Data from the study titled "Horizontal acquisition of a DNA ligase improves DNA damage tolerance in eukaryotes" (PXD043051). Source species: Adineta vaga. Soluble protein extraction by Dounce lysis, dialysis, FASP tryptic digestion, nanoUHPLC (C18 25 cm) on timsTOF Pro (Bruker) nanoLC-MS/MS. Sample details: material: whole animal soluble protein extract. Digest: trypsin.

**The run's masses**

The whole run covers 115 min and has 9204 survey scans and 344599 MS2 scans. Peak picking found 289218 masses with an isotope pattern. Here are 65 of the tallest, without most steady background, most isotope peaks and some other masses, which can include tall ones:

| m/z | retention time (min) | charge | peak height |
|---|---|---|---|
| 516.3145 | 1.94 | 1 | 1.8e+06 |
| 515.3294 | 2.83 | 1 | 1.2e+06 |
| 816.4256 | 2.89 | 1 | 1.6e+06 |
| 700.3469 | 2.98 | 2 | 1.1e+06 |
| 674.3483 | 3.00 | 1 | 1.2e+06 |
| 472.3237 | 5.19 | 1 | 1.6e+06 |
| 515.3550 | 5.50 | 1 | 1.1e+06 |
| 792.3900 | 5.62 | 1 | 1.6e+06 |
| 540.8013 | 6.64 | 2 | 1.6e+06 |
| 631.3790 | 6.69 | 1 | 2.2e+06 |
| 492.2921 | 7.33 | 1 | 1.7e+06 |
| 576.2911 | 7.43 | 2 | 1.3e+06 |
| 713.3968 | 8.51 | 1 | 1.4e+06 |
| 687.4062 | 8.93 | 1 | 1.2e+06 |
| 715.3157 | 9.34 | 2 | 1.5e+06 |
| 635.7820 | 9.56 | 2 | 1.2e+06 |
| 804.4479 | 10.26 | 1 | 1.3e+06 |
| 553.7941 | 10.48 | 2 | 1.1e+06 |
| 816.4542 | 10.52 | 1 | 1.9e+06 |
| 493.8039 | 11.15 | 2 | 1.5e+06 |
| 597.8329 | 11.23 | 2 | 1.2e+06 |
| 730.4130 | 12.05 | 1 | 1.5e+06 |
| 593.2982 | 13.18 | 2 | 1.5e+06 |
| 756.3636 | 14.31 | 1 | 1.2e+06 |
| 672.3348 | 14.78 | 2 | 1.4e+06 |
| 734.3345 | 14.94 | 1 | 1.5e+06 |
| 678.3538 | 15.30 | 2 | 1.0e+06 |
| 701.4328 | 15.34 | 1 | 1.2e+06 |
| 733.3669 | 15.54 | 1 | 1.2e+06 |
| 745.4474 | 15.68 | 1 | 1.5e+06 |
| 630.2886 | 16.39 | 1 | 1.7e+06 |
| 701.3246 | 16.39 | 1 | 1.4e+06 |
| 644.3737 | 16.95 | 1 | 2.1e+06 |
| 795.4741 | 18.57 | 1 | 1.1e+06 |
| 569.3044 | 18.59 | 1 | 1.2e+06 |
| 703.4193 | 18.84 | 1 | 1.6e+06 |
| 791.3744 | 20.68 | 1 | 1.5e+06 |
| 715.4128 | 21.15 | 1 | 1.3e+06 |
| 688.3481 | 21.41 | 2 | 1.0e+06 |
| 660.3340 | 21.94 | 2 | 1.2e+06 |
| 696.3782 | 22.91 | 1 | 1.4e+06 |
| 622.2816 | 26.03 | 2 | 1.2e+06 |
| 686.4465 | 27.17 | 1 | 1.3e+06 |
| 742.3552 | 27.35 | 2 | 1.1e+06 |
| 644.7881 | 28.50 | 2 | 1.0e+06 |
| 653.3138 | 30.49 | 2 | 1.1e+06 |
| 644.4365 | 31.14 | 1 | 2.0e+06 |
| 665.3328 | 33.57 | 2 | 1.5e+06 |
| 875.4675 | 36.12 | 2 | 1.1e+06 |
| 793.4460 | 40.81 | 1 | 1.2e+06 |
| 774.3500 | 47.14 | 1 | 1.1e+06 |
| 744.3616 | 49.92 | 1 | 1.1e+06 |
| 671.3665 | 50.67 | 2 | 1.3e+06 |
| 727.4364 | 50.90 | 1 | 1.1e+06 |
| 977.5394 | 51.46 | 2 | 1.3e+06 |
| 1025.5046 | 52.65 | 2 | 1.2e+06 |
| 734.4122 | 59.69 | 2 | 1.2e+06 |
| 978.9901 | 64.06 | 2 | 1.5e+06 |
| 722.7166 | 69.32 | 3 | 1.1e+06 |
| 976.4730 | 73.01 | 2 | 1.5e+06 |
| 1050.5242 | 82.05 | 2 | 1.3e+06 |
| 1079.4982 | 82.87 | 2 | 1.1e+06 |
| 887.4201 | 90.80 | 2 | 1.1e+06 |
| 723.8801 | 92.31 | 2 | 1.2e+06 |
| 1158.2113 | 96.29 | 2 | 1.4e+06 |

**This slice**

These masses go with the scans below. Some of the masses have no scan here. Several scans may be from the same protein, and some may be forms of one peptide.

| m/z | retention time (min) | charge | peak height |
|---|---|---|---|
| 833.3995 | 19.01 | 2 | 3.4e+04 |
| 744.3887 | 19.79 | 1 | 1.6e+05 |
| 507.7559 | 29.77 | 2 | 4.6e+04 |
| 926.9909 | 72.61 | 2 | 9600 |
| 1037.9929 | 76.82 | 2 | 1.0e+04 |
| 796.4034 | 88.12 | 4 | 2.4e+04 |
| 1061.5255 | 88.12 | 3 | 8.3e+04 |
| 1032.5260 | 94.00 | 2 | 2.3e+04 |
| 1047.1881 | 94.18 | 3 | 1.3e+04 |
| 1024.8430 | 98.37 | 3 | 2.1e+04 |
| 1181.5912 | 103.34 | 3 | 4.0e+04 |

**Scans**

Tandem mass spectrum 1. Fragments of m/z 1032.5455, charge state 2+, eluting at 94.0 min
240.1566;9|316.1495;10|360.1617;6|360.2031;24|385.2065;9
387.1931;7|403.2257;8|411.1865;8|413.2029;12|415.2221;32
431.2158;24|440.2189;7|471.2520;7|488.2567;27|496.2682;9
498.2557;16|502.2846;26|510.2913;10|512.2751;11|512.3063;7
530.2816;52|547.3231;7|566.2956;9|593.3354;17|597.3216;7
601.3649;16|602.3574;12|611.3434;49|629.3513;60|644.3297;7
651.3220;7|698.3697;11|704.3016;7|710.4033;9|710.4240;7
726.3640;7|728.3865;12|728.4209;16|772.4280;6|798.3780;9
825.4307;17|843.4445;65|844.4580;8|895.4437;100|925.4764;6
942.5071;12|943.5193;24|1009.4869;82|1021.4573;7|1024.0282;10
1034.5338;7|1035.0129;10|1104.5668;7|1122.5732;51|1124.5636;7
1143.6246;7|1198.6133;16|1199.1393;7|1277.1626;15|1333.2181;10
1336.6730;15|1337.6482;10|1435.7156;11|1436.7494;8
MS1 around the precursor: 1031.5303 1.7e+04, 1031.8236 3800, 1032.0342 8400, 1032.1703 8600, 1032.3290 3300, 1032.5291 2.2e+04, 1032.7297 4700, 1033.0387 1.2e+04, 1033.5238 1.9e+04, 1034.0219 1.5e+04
Peptide: TISEVVVDVLNPFYQANR (99%)
Peak annotations: 316.15 = int(SEV), 360.20 = y(3), 413.20 = b(4)-H2O, 415.22 = int(SEVV), 431.22 = b(4), 488.26 = y(4), 502.28 = a(5), 512.28 = b(5)-H2O, 530.28 = b(5), 611.34 = b(6)-H2O, 629.35 = b(6), 651.32 = y(5), 710.40 = b(7)-H2O, 728.42 = b(7), 798.38 = y(6), 825.43 = b(8)-H2O, 843.44 = b(8), 895.44 = y(7), 925.48 = y(16)++, 942.51 = b(9), 1009.49 = y(8), 1024.03 = p-NH3++, 1122.57 = y(9), 1336.67 = y(11), 1435.72 = y(12)

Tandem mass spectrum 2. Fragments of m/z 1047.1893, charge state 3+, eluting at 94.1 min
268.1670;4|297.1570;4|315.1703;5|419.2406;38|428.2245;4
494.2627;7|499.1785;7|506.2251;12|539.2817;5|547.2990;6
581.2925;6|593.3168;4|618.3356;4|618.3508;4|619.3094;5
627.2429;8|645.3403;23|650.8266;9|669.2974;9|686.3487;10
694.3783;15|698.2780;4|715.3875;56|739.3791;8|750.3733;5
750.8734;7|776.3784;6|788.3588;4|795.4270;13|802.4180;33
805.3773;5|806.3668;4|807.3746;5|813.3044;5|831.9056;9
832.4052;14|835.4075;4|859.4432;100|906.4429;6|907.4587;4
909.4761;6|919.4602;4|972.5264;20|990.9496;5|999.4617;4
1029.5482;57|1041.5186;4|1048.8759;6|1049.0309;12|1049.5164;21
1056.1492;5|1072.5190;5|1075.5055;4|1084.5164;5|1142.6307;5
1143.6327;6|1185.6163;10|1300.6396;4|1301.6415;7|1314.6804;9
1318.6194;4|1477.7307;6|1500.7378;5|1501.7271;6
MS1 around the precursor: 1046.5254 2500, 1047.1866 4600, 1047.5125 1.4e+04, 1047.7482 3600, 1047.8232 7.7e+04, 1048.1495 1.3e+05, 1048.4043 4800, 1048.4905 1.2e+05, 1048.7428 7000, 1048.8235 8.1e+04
Peptide: GPIPESLTNYLDAQYYGDIGIGSPAQPFR (99%)
Peak annotations: 268.17 = b(3), 297.16 = int(PAQ), 419.24 = y(3), 494.26 = b(5), 506.23 = int(NYLD), 547.30 = y(4), 581.29 = b(6), 618.34 = y(5), 694.38 = b(7), 715.39 = y(6), 739.38 = y(14)++, 795.43 = b(8), 802.42 = y(7), 859.44 = y(8), 909.48 = b(9), 972.53 = y(9), 1029.55 = y(10), 1041.52 = p-NH3+++, 1142.63 = y(11), 1143.63 = y(11) isotope, 1185.62 = b(11), 1300.64 = b(12), 1314.68 = y(13), 1477.73 = y(14)

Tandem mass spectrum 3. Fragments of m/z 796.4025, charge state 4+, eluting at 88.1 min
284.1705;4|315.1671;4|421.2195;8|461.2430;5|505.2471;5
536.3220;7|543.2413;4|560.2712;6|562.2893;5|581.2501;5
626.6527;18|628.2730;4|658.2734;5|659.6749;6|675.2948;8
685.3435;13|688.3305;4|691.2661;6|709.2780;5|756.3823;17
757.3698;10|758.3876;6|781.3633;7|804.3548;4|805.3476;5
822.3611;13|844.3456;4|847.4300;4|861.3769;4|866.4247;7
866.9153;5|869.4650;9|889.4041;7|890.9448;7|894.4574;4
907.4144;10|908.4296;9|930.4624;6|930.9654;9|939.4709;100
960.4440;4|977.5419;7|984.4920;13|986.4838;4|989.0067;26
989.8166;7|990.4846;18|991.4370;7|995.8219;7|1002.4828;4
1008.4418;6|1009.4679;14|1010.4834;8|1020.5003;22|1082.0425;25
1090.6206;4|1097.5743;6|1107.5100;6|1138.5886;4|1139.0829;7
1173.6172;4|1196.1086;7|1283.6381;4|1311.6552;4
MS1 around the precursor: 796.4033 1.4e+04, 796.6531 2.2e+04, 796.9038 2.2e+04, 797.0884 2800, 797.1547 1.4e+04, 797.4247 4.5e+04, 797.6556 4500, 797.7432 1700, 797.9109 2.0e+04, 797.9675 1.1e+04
Peptide: VVFDTGSSNLWVPSVHC[+57.0215]SILDIAC[+57.0215]QLHK (95%)
Peak annotations: 284.17 = y(2), 315.17 = int(SNL), 421.22 = int(PSVH), 461.24 = b(4), 562.29 = b(5), 581.25 = int(PSVHC[+57.0215]), 626.65 = y(16)+++, 659.67 = y(17)+++, 685.34 = y(5), 688.33 = b(7)-H2O, 756.38 = y(6), 847.43 = y(14)++, 869.47 = y(7), 889.40 = b(9)-H2O, 890.94 = y(15)++, 907.41 = b(9), 930.46 = y(16)-H2O++, 930.97 = y(16)-NH3++, 939.47 = y(16)++, 984.49 = y(8), 989.01 = y(17)++, 1002.48 = b(10)-H2O, 1020.50 = b(10), 1082.04 = y(18)++, 1097.57 = y(9), 1138.59 = y(19)++, 1139.08 = y(19)++ isotope

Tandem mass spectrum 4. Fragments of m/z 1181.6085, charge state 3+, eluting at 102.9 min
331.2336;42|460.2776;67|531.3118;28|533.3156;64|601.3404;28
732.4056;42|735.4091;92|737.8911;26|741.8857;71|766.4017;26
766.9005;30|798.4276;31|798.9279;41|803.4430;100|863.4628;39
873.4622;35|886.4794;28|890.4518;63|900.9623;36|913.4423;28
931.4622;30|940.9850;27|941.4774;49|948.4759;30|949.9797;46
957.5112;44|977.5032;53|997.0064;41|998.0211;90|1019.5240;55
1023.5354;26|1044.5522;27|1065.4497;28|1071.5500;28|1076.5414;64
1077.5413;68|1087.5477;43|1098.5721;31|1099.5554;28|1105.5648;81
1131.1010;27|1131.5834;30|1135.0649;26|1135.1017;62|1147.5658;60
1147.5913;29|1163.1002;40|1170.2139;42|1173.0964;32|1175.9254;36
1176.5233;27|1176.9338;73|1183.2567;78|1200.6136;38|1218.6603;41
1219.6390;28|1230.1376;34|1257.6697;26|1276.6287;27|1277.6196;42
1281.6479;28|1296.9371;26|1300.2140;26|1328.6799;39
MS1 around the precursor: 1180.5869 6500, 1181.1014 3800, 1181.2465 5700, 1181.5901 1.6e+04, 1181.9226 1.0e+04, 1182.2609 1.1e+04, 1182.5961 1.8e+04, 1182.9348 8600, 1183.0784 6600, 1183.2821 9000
Peptide: IRYGTGSLEGYVSVDTVTIGGAKIQNQGFAEAIK (90%)
Peak annotations: 331.23 = y(3), 460.28 = y(4), 531.31 = y(5), 735.41 = y(7), 737.89 = y(14)++, 741.89 = b(14)++, 766.40 = y(15)++, 766.90 = y(15)++ isotope, 863.46 = y(8), 890.45 = b(17)-H2O++, 940.99 = b(18)-H2O++, 941.48 = b(18)-NH3++, 949.98 = b(18)++, 977.50 = b(9), 998.02 = b(19)-NH3++, 1087.55 = y(10)-H2O, 1105.56 = y(10), 1163.10 = b(23)++, 1175.93 = p-NH3+++, 1200.61 = y(11)-H2O, 1218.66 = y(11), 1219.64 = b(24)++
Another precursor seems to contribute: QLINDLDQIIQATLWLDQM[+15.9949]EAGSEAAQC[+57.0215]LLK/3 at m/z 1182.27, with 533.32 = y(4), 732.41 = y(6), 803.44 = y(7), 1019.52 = y(9), 1076.54 = y(10)

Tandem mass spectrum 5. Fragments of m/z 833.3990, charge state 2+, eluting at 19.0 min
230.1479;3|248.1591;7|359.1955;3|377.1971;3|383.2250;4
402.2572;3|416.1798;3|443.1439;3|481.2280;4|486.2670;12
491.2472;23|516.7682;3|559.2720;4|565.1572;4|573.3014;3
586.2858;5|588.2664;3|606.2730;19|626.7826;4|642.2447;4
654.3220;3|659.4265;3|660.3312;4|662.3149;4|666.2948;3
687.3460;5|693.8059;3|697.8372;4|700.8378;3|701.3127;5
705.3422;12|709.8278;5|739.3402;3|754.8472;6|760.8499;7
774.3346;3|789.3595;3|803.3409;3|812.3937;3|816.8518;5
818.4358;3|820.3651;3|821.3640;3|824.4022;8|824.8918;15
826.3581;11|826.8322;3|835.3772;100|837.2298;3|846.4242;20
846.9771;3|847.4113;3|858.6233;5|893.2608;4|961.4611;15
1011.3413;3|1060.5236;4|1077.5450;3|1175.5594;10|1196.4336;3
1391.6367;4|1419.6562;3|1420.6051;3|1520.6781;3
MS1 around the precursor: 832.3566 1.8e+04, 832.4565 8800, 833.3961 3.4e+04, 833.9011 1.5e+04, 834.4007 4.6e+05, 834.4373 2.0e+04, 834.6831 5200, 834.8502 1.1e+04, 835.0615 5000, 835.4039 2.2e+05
Peptide: SRLESSSVDVDNETK (75%) or another sequence or form (25%)
Peak annotations: 230.15 = y(2)-H2O, 248.16 = y(2), 359.20 = y(3)-H2O, 377.20 = y(3), 481.23 = b(9)++, 486.27 = b(4), 491.25 = y(4), 573.30 = b(5), 588.27 = y(5)-H2O, 606.27 = y(5), 660.33 = b(6), 701.31 = b(13)-NH3++, 705.34 = y(6), 709.83 = b(13)++, 803.34 = y(7)-NH3, 818.44 = a(8), 820.37 = y(7), 824.40 = p-H2O++, 824.89 = p-NH3++, 846.42 = b(8), 961.46 = b(9), 1060.52 = b(10), 1175.56 = b(11)

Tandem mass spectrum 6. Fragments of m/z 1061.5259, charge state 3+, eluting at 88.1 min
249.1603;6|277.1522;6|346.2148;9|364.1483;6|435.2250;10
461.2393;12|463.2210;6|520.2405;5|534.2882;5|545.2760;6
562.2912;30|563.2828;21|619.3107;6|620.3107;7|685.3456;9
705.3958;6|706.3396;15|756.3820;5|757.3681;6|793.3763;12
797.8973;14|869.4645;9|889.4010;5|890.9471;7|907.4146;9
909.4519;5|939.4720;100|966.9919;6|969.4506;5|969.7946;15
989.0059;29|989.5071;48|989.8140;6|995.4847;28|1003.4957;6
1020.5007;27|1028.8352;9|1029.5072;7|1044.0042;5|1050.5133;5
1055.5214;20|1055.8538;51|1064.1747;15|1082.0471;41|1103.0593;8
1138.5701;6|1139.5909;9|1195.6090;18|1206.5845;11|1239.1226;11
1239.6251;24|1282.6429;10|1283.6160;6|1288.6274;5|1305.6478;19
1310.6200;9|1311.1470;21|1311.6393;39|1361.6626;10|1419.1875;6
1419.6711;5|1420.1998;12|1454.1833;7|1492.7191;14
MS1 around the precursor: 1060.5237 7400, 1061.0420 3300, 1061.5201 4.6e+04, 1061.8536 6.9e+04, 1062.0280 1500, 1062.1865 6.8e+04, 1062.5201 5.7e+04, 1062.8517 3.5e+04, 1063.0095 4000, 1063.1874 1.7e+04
The same neutral mass as scan 3, in a different charge state and at about the same time. Recurring here: scan 3's b(10), y(5), y(6), y(7), y(15)++, y(16)++, y(17)++ and y(18)++.
Peptide: VVFDTGSSNLWVPSVHC[+57.0215]SILDIAC[+57.0215]QLHK (95%)
Peak annotations: 346.21 = b(3), 364.15 = int(FDT), 461.24 = b(4), 463.22 = int(VFDT), 534.29 = a(5), 562.29 = b(5), 619.31 = b(6), 685.35 = y(5), 706.34 = b(7), 756.38 = y(6), 793.38 = b(8), 797.90 = y(13)++, 869.46 = y(7), 889.40 = b(9)-H2O, 890.95 = y(15)++, 907.41 = b(9), 939.47 = y(16)++, 989.01 = y(17)++, 989.51 = y(17)++ isotope, 995.48 = y(26)+++, 1020.50 = b(10), 1055.52 = p-H2O+++, 1055.85 = p-NH3+++, 1082.05 = y(18)++, 1195.61 = y(20)++, 1206.58 = b(11), 1239.12 = y(21)++, 1239.63 = y(21)++ isotope, 1282.64 = y(22)++, 1288.63 = b(12)-NH3, 1305.65 = b(12), 1311.15 = y(23)++, 1311.64 = y(23)++ isotope, 1361.66 = y(24)++, 1419.19 = y(25)++, 1492.72 = y(26)++

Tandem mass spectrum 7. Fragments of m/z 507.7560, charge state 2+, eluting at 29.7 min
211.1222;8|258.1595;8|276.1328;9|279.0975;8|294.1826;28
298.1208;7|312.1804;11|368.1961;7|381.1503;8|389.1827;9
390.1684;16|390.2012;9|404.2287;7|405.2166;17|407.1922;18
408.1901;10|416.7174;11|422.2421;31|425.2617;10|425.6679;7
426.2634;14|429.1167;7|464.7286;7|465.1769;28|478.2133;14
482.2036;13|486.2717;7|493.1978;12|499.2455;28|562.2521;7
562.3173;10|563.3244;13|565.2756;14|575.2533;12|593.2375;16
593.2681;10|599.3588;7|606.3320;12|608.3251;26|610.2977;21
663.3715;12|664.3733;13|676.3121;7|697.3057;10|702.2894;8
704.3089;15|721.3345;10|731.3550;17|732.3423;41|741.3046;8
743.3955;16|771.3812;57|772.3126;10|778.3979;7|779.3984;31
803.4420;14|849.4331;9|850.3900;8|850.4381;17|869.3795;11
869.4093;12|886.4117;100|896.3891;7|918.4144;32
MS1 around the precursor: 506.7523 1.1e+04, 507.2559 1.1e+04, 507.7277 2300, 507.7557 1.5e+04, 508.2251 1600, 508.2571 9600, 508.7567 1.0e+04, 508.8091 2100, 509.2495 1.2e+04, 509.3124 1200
Peptide: KDYWQFK (90%)
Peak annotations: 276.13 = int(QF), 279.10 = int(DY), 294.18 = y(2), 389.18 = b(3)-H2O, 390.17 = b(3)-NH3, 404.23 = y(3)-H2O, 405.22 = y(3)-NH3, 407.19 = b(3), 422.24 = y(3), 465.18 = int(DYW), 478.21 = int(YWQ), 499.25 = p-NH3++, 565.28 = a(4), 575.25 = b(4)-H2O, 593.24 = int(DYWQ), 593.27 = b(4), 608.33 = y(4), 704.31 = b(5)-NH3, 721.33 = b(5), 771.38 = y(5), 850.39 = b(6)-H2O, 869.38 = y(6)-NH3, 886.41 = y(6)

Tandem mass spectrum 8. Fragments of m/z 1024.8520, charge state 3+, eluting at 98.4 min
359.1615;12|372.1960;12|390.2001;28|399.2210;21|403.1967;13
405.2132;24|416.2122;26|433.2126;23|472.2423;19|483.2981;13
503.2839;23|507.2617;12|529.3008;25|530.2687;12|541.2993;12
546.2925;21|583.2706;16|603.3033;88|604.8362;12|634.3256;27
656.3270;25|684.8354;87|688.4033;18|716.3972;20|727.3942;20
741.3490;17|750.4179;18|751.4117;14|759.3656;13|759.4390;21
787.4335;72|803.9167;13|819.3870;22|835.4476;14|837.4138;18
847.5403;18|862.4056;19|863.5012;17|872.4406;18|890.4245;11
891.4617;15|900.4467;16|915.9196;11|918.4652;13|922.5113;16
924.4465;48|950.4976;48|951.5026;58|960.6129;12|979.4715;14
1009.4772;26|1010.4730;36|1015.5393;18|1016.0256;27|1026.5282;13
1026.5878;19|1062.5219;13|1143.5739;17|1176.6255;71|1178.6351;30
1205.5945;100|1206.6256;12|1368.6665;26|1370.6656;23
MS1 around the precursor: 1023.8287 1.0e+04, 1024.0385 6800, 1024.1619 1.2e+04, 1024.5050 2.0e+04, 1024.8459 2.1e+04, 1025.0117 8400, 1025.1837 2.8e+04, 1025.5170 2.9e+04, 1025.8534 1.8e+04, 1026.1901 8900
Peptide: FDGILGLAYPSISVDGVYPVFNNMIDQK (90%)
Peak annotations: 390.20 = y(3), 399.22 = int(DGIL), 405.21 = a(4), 433.21 = b(4), 503.28 = y(4), 507.26 = int(YPVF), 546.29 = b(5), 603.30 = b(6), 634.33 = y(5), 684.84 = y(11)++, 688.40 = a(7), 716.40 = b(7), 759.44 = a(8), 787.43 = b(8), 862.41 = y(7), 950.50 = b(9), 951.50 = b(9) isotope, 1009.48 = y(8), 1143.57 = y(20)++, 1205.59 = y(10), 1368.67 = y(11)

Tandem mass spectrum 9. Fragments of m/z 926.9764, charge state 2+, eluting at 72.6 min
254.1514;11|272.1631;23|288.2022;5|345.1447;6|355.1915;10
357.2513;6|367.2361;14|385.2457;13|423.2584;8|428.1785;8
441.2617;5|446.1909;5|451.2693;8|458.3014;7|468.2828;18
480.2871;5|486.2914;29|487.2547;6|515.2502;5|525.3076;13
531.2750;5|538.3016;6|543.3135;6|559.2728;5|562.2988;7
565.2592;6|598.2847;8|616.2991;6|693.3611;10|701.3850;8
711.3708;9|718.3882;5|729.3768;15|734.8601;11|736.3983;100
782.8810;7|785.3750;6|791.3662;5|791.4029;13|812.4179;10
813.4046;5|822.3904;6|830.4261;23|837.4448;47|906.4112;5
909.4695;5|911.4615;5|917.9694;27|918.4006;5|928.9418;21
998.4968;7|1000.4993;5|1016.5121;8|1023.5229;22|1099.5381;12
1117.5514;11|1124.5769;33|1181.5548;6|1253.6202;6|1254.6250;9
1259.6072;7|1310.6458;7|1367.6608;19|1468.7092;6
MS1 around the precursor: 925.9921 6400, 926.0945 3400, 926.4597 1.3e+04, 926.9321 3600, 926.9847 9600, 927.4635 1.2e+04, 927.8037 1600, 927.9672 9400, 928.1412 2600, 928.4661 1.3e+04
Peptide: GLTLTGGETWTPTSYIR (75%) or another sequence or form (25%)
Peak annotations: 254.15 = b(3)-H2O, 272.16 = b(3), 288.20 = y(2), 357.25 = a(4), 367.24 = b(4)-H2O, 385.25 = b(4), 451.27 = y(3), 458.30 = a(5), 468.28 = b(5)-H2O, 486.29 = b(5), 525.31 = b(6)-H2O, 538.30 = y(4), 543.31 = b(6), 701.39 = a(8), 711.37 = b(8)-H2O, 718.39 = y(6)-H2O, 729.38 = b(8), 734.86 = y(13)++, 736.40 = y(6), 782.88 = y(14)-NH3++, 791.40 = y(14)++, 812.42 = b(9)-H2O, 830.43 = b(9), 837.44 = y(7), 917.97 = p-H2O++, 998.50 = b(10)-H2O, 1016.51 = b(10), 1023.52 = y(8), 1099.54 = b(11)-H2O, 1117.55 = b(11), 1124.58 = y(9), 1253.62 = y(10), 1254.63 = y(10) isotope, 1310.65 = y(11), 1367.66 = y(12), 1468.71 = y(13)

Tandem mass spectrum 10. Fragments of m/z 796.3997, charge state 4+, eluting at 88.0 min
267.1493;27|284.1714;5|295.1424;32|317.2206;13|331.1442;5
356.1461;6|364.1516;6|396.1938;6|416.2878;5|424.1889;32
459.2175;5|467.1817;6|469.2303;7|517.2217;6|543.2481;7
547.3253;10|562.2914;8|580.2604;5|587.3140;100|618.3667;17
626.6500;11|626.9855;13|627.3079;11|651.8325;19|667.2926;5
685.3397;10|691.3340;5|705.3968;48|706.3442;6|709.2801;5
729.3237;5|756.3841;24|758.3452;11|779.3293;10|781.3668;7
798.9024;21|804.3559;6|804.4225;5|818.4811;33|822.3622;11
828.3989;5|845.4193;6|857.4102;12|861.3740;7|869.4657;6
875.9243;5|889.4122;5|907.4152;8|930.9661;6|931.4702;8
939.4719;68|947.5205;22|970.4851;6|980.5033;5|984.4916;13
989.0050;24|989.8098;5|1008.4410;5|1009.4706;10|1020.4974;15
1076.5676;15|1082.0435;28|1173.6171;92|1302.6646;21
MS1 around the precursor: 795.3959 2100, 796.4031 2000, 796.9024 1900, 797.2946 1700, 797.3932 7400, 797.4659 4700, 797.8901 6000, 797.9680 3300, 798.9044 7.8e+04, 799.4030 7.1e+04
The same precursor as scan 3 and at about the same time. Shared peaks include scan 3's y(5), y(6), y(7), y(8), y(16)++, y(16)+++, y(17)++ and y(18)++.
Peptide: VVFDTGSSNLWVPSVHC[+57.0215]SILDIAC[+57.0215]QLHK (85%) or another sequence or form (15%)
Peak annotations: 284.17 = y(2), 364.15 = int(FDT), 562.29 = b(5), 626.65 = y(16)+++, 626.99 = y(16)+++ isotope, 685.34 = y(5), 706.34 = b(7), 756.38 = y(6), 869.47 = y(7), 889.41 = b(9)-H2O, 907.42 = b(9), 930.97 = y(16)-NH3++, 931.47 = y(16)-NH3++ isotope, 939.47 = y(16)++, 984.49 = y(8), 989.01 = y(17)++, 1020.50 = b(10), 1082.04 = y(18)++

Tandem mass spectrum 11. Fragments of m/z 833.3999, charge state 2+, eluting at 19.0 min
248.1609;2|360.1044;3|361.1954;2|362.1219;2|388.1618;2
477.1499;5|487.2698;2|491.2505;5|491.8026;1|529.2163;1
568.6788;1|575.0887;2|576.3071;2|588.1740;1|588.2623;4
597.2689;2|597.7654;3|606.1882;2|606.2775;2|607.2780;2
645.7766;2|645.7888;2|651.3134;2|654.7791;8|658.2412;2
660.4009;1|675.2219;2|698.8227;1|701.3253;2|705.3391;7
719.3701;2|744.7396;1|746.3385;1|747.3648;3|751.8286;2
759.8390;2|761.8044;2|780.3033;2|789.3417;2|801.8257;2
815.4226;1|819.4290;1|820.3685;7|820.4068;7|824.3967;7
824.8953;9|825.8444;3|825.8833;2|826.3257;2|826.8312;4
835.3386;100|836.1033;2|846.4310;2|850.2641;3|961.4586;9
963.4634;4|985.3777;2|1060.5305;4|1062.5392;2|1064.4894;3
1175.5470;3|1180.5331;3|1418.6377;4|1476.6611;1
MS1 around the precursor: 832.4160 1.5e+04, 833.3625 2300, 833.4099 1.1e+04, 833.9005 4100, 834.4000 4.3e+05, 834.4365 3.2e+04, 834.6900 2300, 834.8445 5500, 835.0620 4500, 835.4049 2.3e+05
Peptide: SRLESSSVDVDNETK (75%) or another sequence or form (25%)
Peak annotations: 248.16 = y(2), 491.25 = y(4), 588.26 = y(5)-H2O, 606.28 = y(5), 705.34 = y(6), 719.37 = a(7), 747.36 = b(7), 751.83 = b(14)-NH3++, 820.37 = y(7), 824.40 = p-H2O++, 824.90 = p-NH3++, 846.43 = b(8), 961.46 = b(9), 1060.53 = b(10), 1175.55 = b(11), 1180.53 = y(11), 1418.64 = b(13)

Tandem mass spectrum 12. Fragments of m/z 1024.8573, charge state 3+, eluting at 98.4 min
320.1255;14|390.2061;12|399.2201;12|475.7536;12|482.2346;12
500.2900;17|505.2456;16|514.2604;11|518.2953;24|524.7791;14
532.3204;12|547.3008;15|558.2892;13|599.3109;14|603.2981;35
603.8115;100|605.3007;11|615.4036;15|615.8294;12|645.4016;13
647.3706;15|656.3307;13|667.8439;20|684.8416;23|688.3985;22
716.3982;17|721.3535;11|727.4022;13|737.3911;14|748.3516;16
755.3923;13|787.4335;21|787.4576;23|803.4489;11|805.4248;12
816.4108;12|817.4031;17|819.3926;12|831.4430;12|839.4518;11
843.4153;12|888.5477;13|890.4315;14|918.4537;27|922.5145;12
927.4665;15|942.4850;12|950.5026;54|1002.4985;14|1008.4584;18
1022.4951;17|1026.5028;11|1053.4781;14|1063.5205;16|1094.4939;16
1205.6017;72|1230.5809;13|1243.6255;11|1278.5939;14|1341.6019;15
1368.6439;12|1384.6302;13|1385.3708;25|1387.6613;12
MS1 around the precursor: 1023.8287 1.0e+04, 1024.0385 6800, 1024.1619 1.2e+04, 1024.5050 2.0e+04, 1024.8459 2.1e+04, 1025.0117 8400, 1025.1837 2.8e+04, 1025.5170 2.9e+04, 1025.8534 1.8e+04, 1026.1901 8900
The same precursor as scan 8 and at about the same time. Recurring here: that scan's b(7), b(8), b(9), y(10), y(11) and y(11)++.
Peptide: FDGILGLAYPSISVDGVYPVFNNMIDQK (90%)
Peak annotations: 320.13 = b(3), 505.25 = y(8)++, 603.30 = y(10)++, 684.84 = y(11)++, 716.40 = b(7), 748.35 = y(6), 787.43 = b(8), 950.50 = b(9), 1205.60 = y(10), 1368.64 = y(11)

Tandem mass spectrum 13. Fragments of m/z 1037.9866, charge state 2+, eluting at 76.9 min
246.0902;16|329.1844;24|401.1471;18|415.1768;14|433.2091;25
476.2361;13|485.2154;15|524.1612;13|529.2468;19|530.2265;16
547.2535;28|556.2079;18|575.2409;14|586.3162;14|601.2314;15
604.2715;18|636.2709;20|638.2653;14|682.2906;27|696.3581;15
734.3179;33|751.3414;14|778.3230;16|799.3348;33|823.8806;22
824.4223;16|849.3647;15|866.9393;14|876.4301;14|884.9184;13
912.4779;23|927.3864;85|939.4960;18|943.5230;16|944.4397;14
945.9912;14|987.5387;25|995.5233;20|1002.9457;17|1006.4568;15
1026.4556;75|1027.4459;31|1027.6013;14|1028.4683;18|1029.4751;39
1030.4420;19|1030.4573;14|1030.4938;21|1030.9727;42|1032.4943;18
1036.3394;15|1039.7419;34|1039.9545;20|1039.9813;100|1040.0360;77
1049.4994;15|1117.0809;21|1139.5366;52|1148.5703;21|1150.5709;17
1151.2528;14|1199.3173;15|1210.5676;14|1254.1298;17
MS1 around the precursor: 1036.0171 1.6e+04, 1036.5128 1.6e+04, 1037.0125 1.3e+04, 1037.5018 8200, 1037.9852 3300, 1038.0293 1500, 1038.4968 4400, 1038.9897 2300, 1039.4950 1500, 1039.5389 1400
Peptide: TSMLNGFNALVQYC[+57.0215]EEAK (99%)
Peak annotations: 329.18 = y(3)-H2O, 433.21 = b(4), 476.24 = y(4), 529.25 = b(5)-H2O, 530.23 = b(5)-NH3, 547.25 = b(5), 604.27 = b(6), 636.27 = y(5), 734.32 = b(7)-NH3, 751.34 = b(7), 799.33 = y(6), 927.39 = y(7), 1026.46 = y(8), 1029.48 = p-NH3++, 1032.49 = b(10)-NH3, 1049.50 = b(10), 1139.54 = y(9), 1148.57 = b(11), 1210.57 = y(10)

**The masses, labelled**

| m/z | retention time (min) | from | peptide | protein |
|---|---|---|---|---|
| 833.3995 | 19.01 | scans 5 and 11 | SRLESSSVDVDNETK (uncertain) | - |
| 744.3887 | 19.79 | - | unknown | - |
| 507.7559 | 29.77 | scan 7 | KDYWQFK | Peptidase A1 domain-containing protein (A0A816E6V0) |
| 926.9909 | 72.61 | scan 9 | GLTLTGGETWTPTSYIR (uncertain) | - |
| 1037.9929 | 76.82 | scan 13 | TSMLNGFNALVQYC[+57.0215]EEAK | DNA 3'-5' helicase (A0A818Y9J7) |
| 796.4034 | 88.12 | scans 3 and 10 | VVFDTGSSNLWVPSVHC[+57.0215]SILDIAC[+57.0215]QLHK | Peptidase A1 domain-containing protein (A0A816E6V0) |
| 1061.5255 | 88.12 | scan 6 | VVFDTGSSNLWVPSVHC[+57.0215]SILDIAC[+57.0215]QLHK | Peptidase A1 domain-containing protein (A0A816E6V0) |
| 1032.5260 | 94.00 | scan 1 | TISEVVVDVLNPFYQANR | DNA 3'-5' helicase (A0A818Y9J7) |
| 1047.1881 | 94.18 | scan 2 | GPIPESLTNYLDAQYYGDIGIGSPAQPFR | Peptidase A1 domain-containing protein (A0A816E6V0) |
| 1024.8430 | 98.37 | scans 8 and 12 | FDGILGLAYPSISVDGVYPVFNNMIDQK | Peptidase A1 domain-containing protein (A0A816E6V0) |
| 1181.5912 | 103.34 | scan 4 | IRYGTGSLEGYVSVDTVTIGGAKIQNQGFAEAIK | Peptidase A1 domain-containing protein (A0A816E6V0) |

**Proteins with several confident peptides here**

- Scans 1 and 13: 2 peptides of DNA 3'-5' helicase (IZO911_LOCUS22179, A0A818Y9J7, Adineta steineri). These scans cover residues 366-383 and 965-982 of its 1042 residues.
- Scans 2, 3, 4, 6, 7, 8, 10 and 12: 5 peptides of Peptidase A1 domain-containing protein (XAT740_LOCUS53511, A0A816E6V0, Adineta ricciae). These scans cover residues 58-114, 133-166, 177-204 and 249-255 of its 412 residues.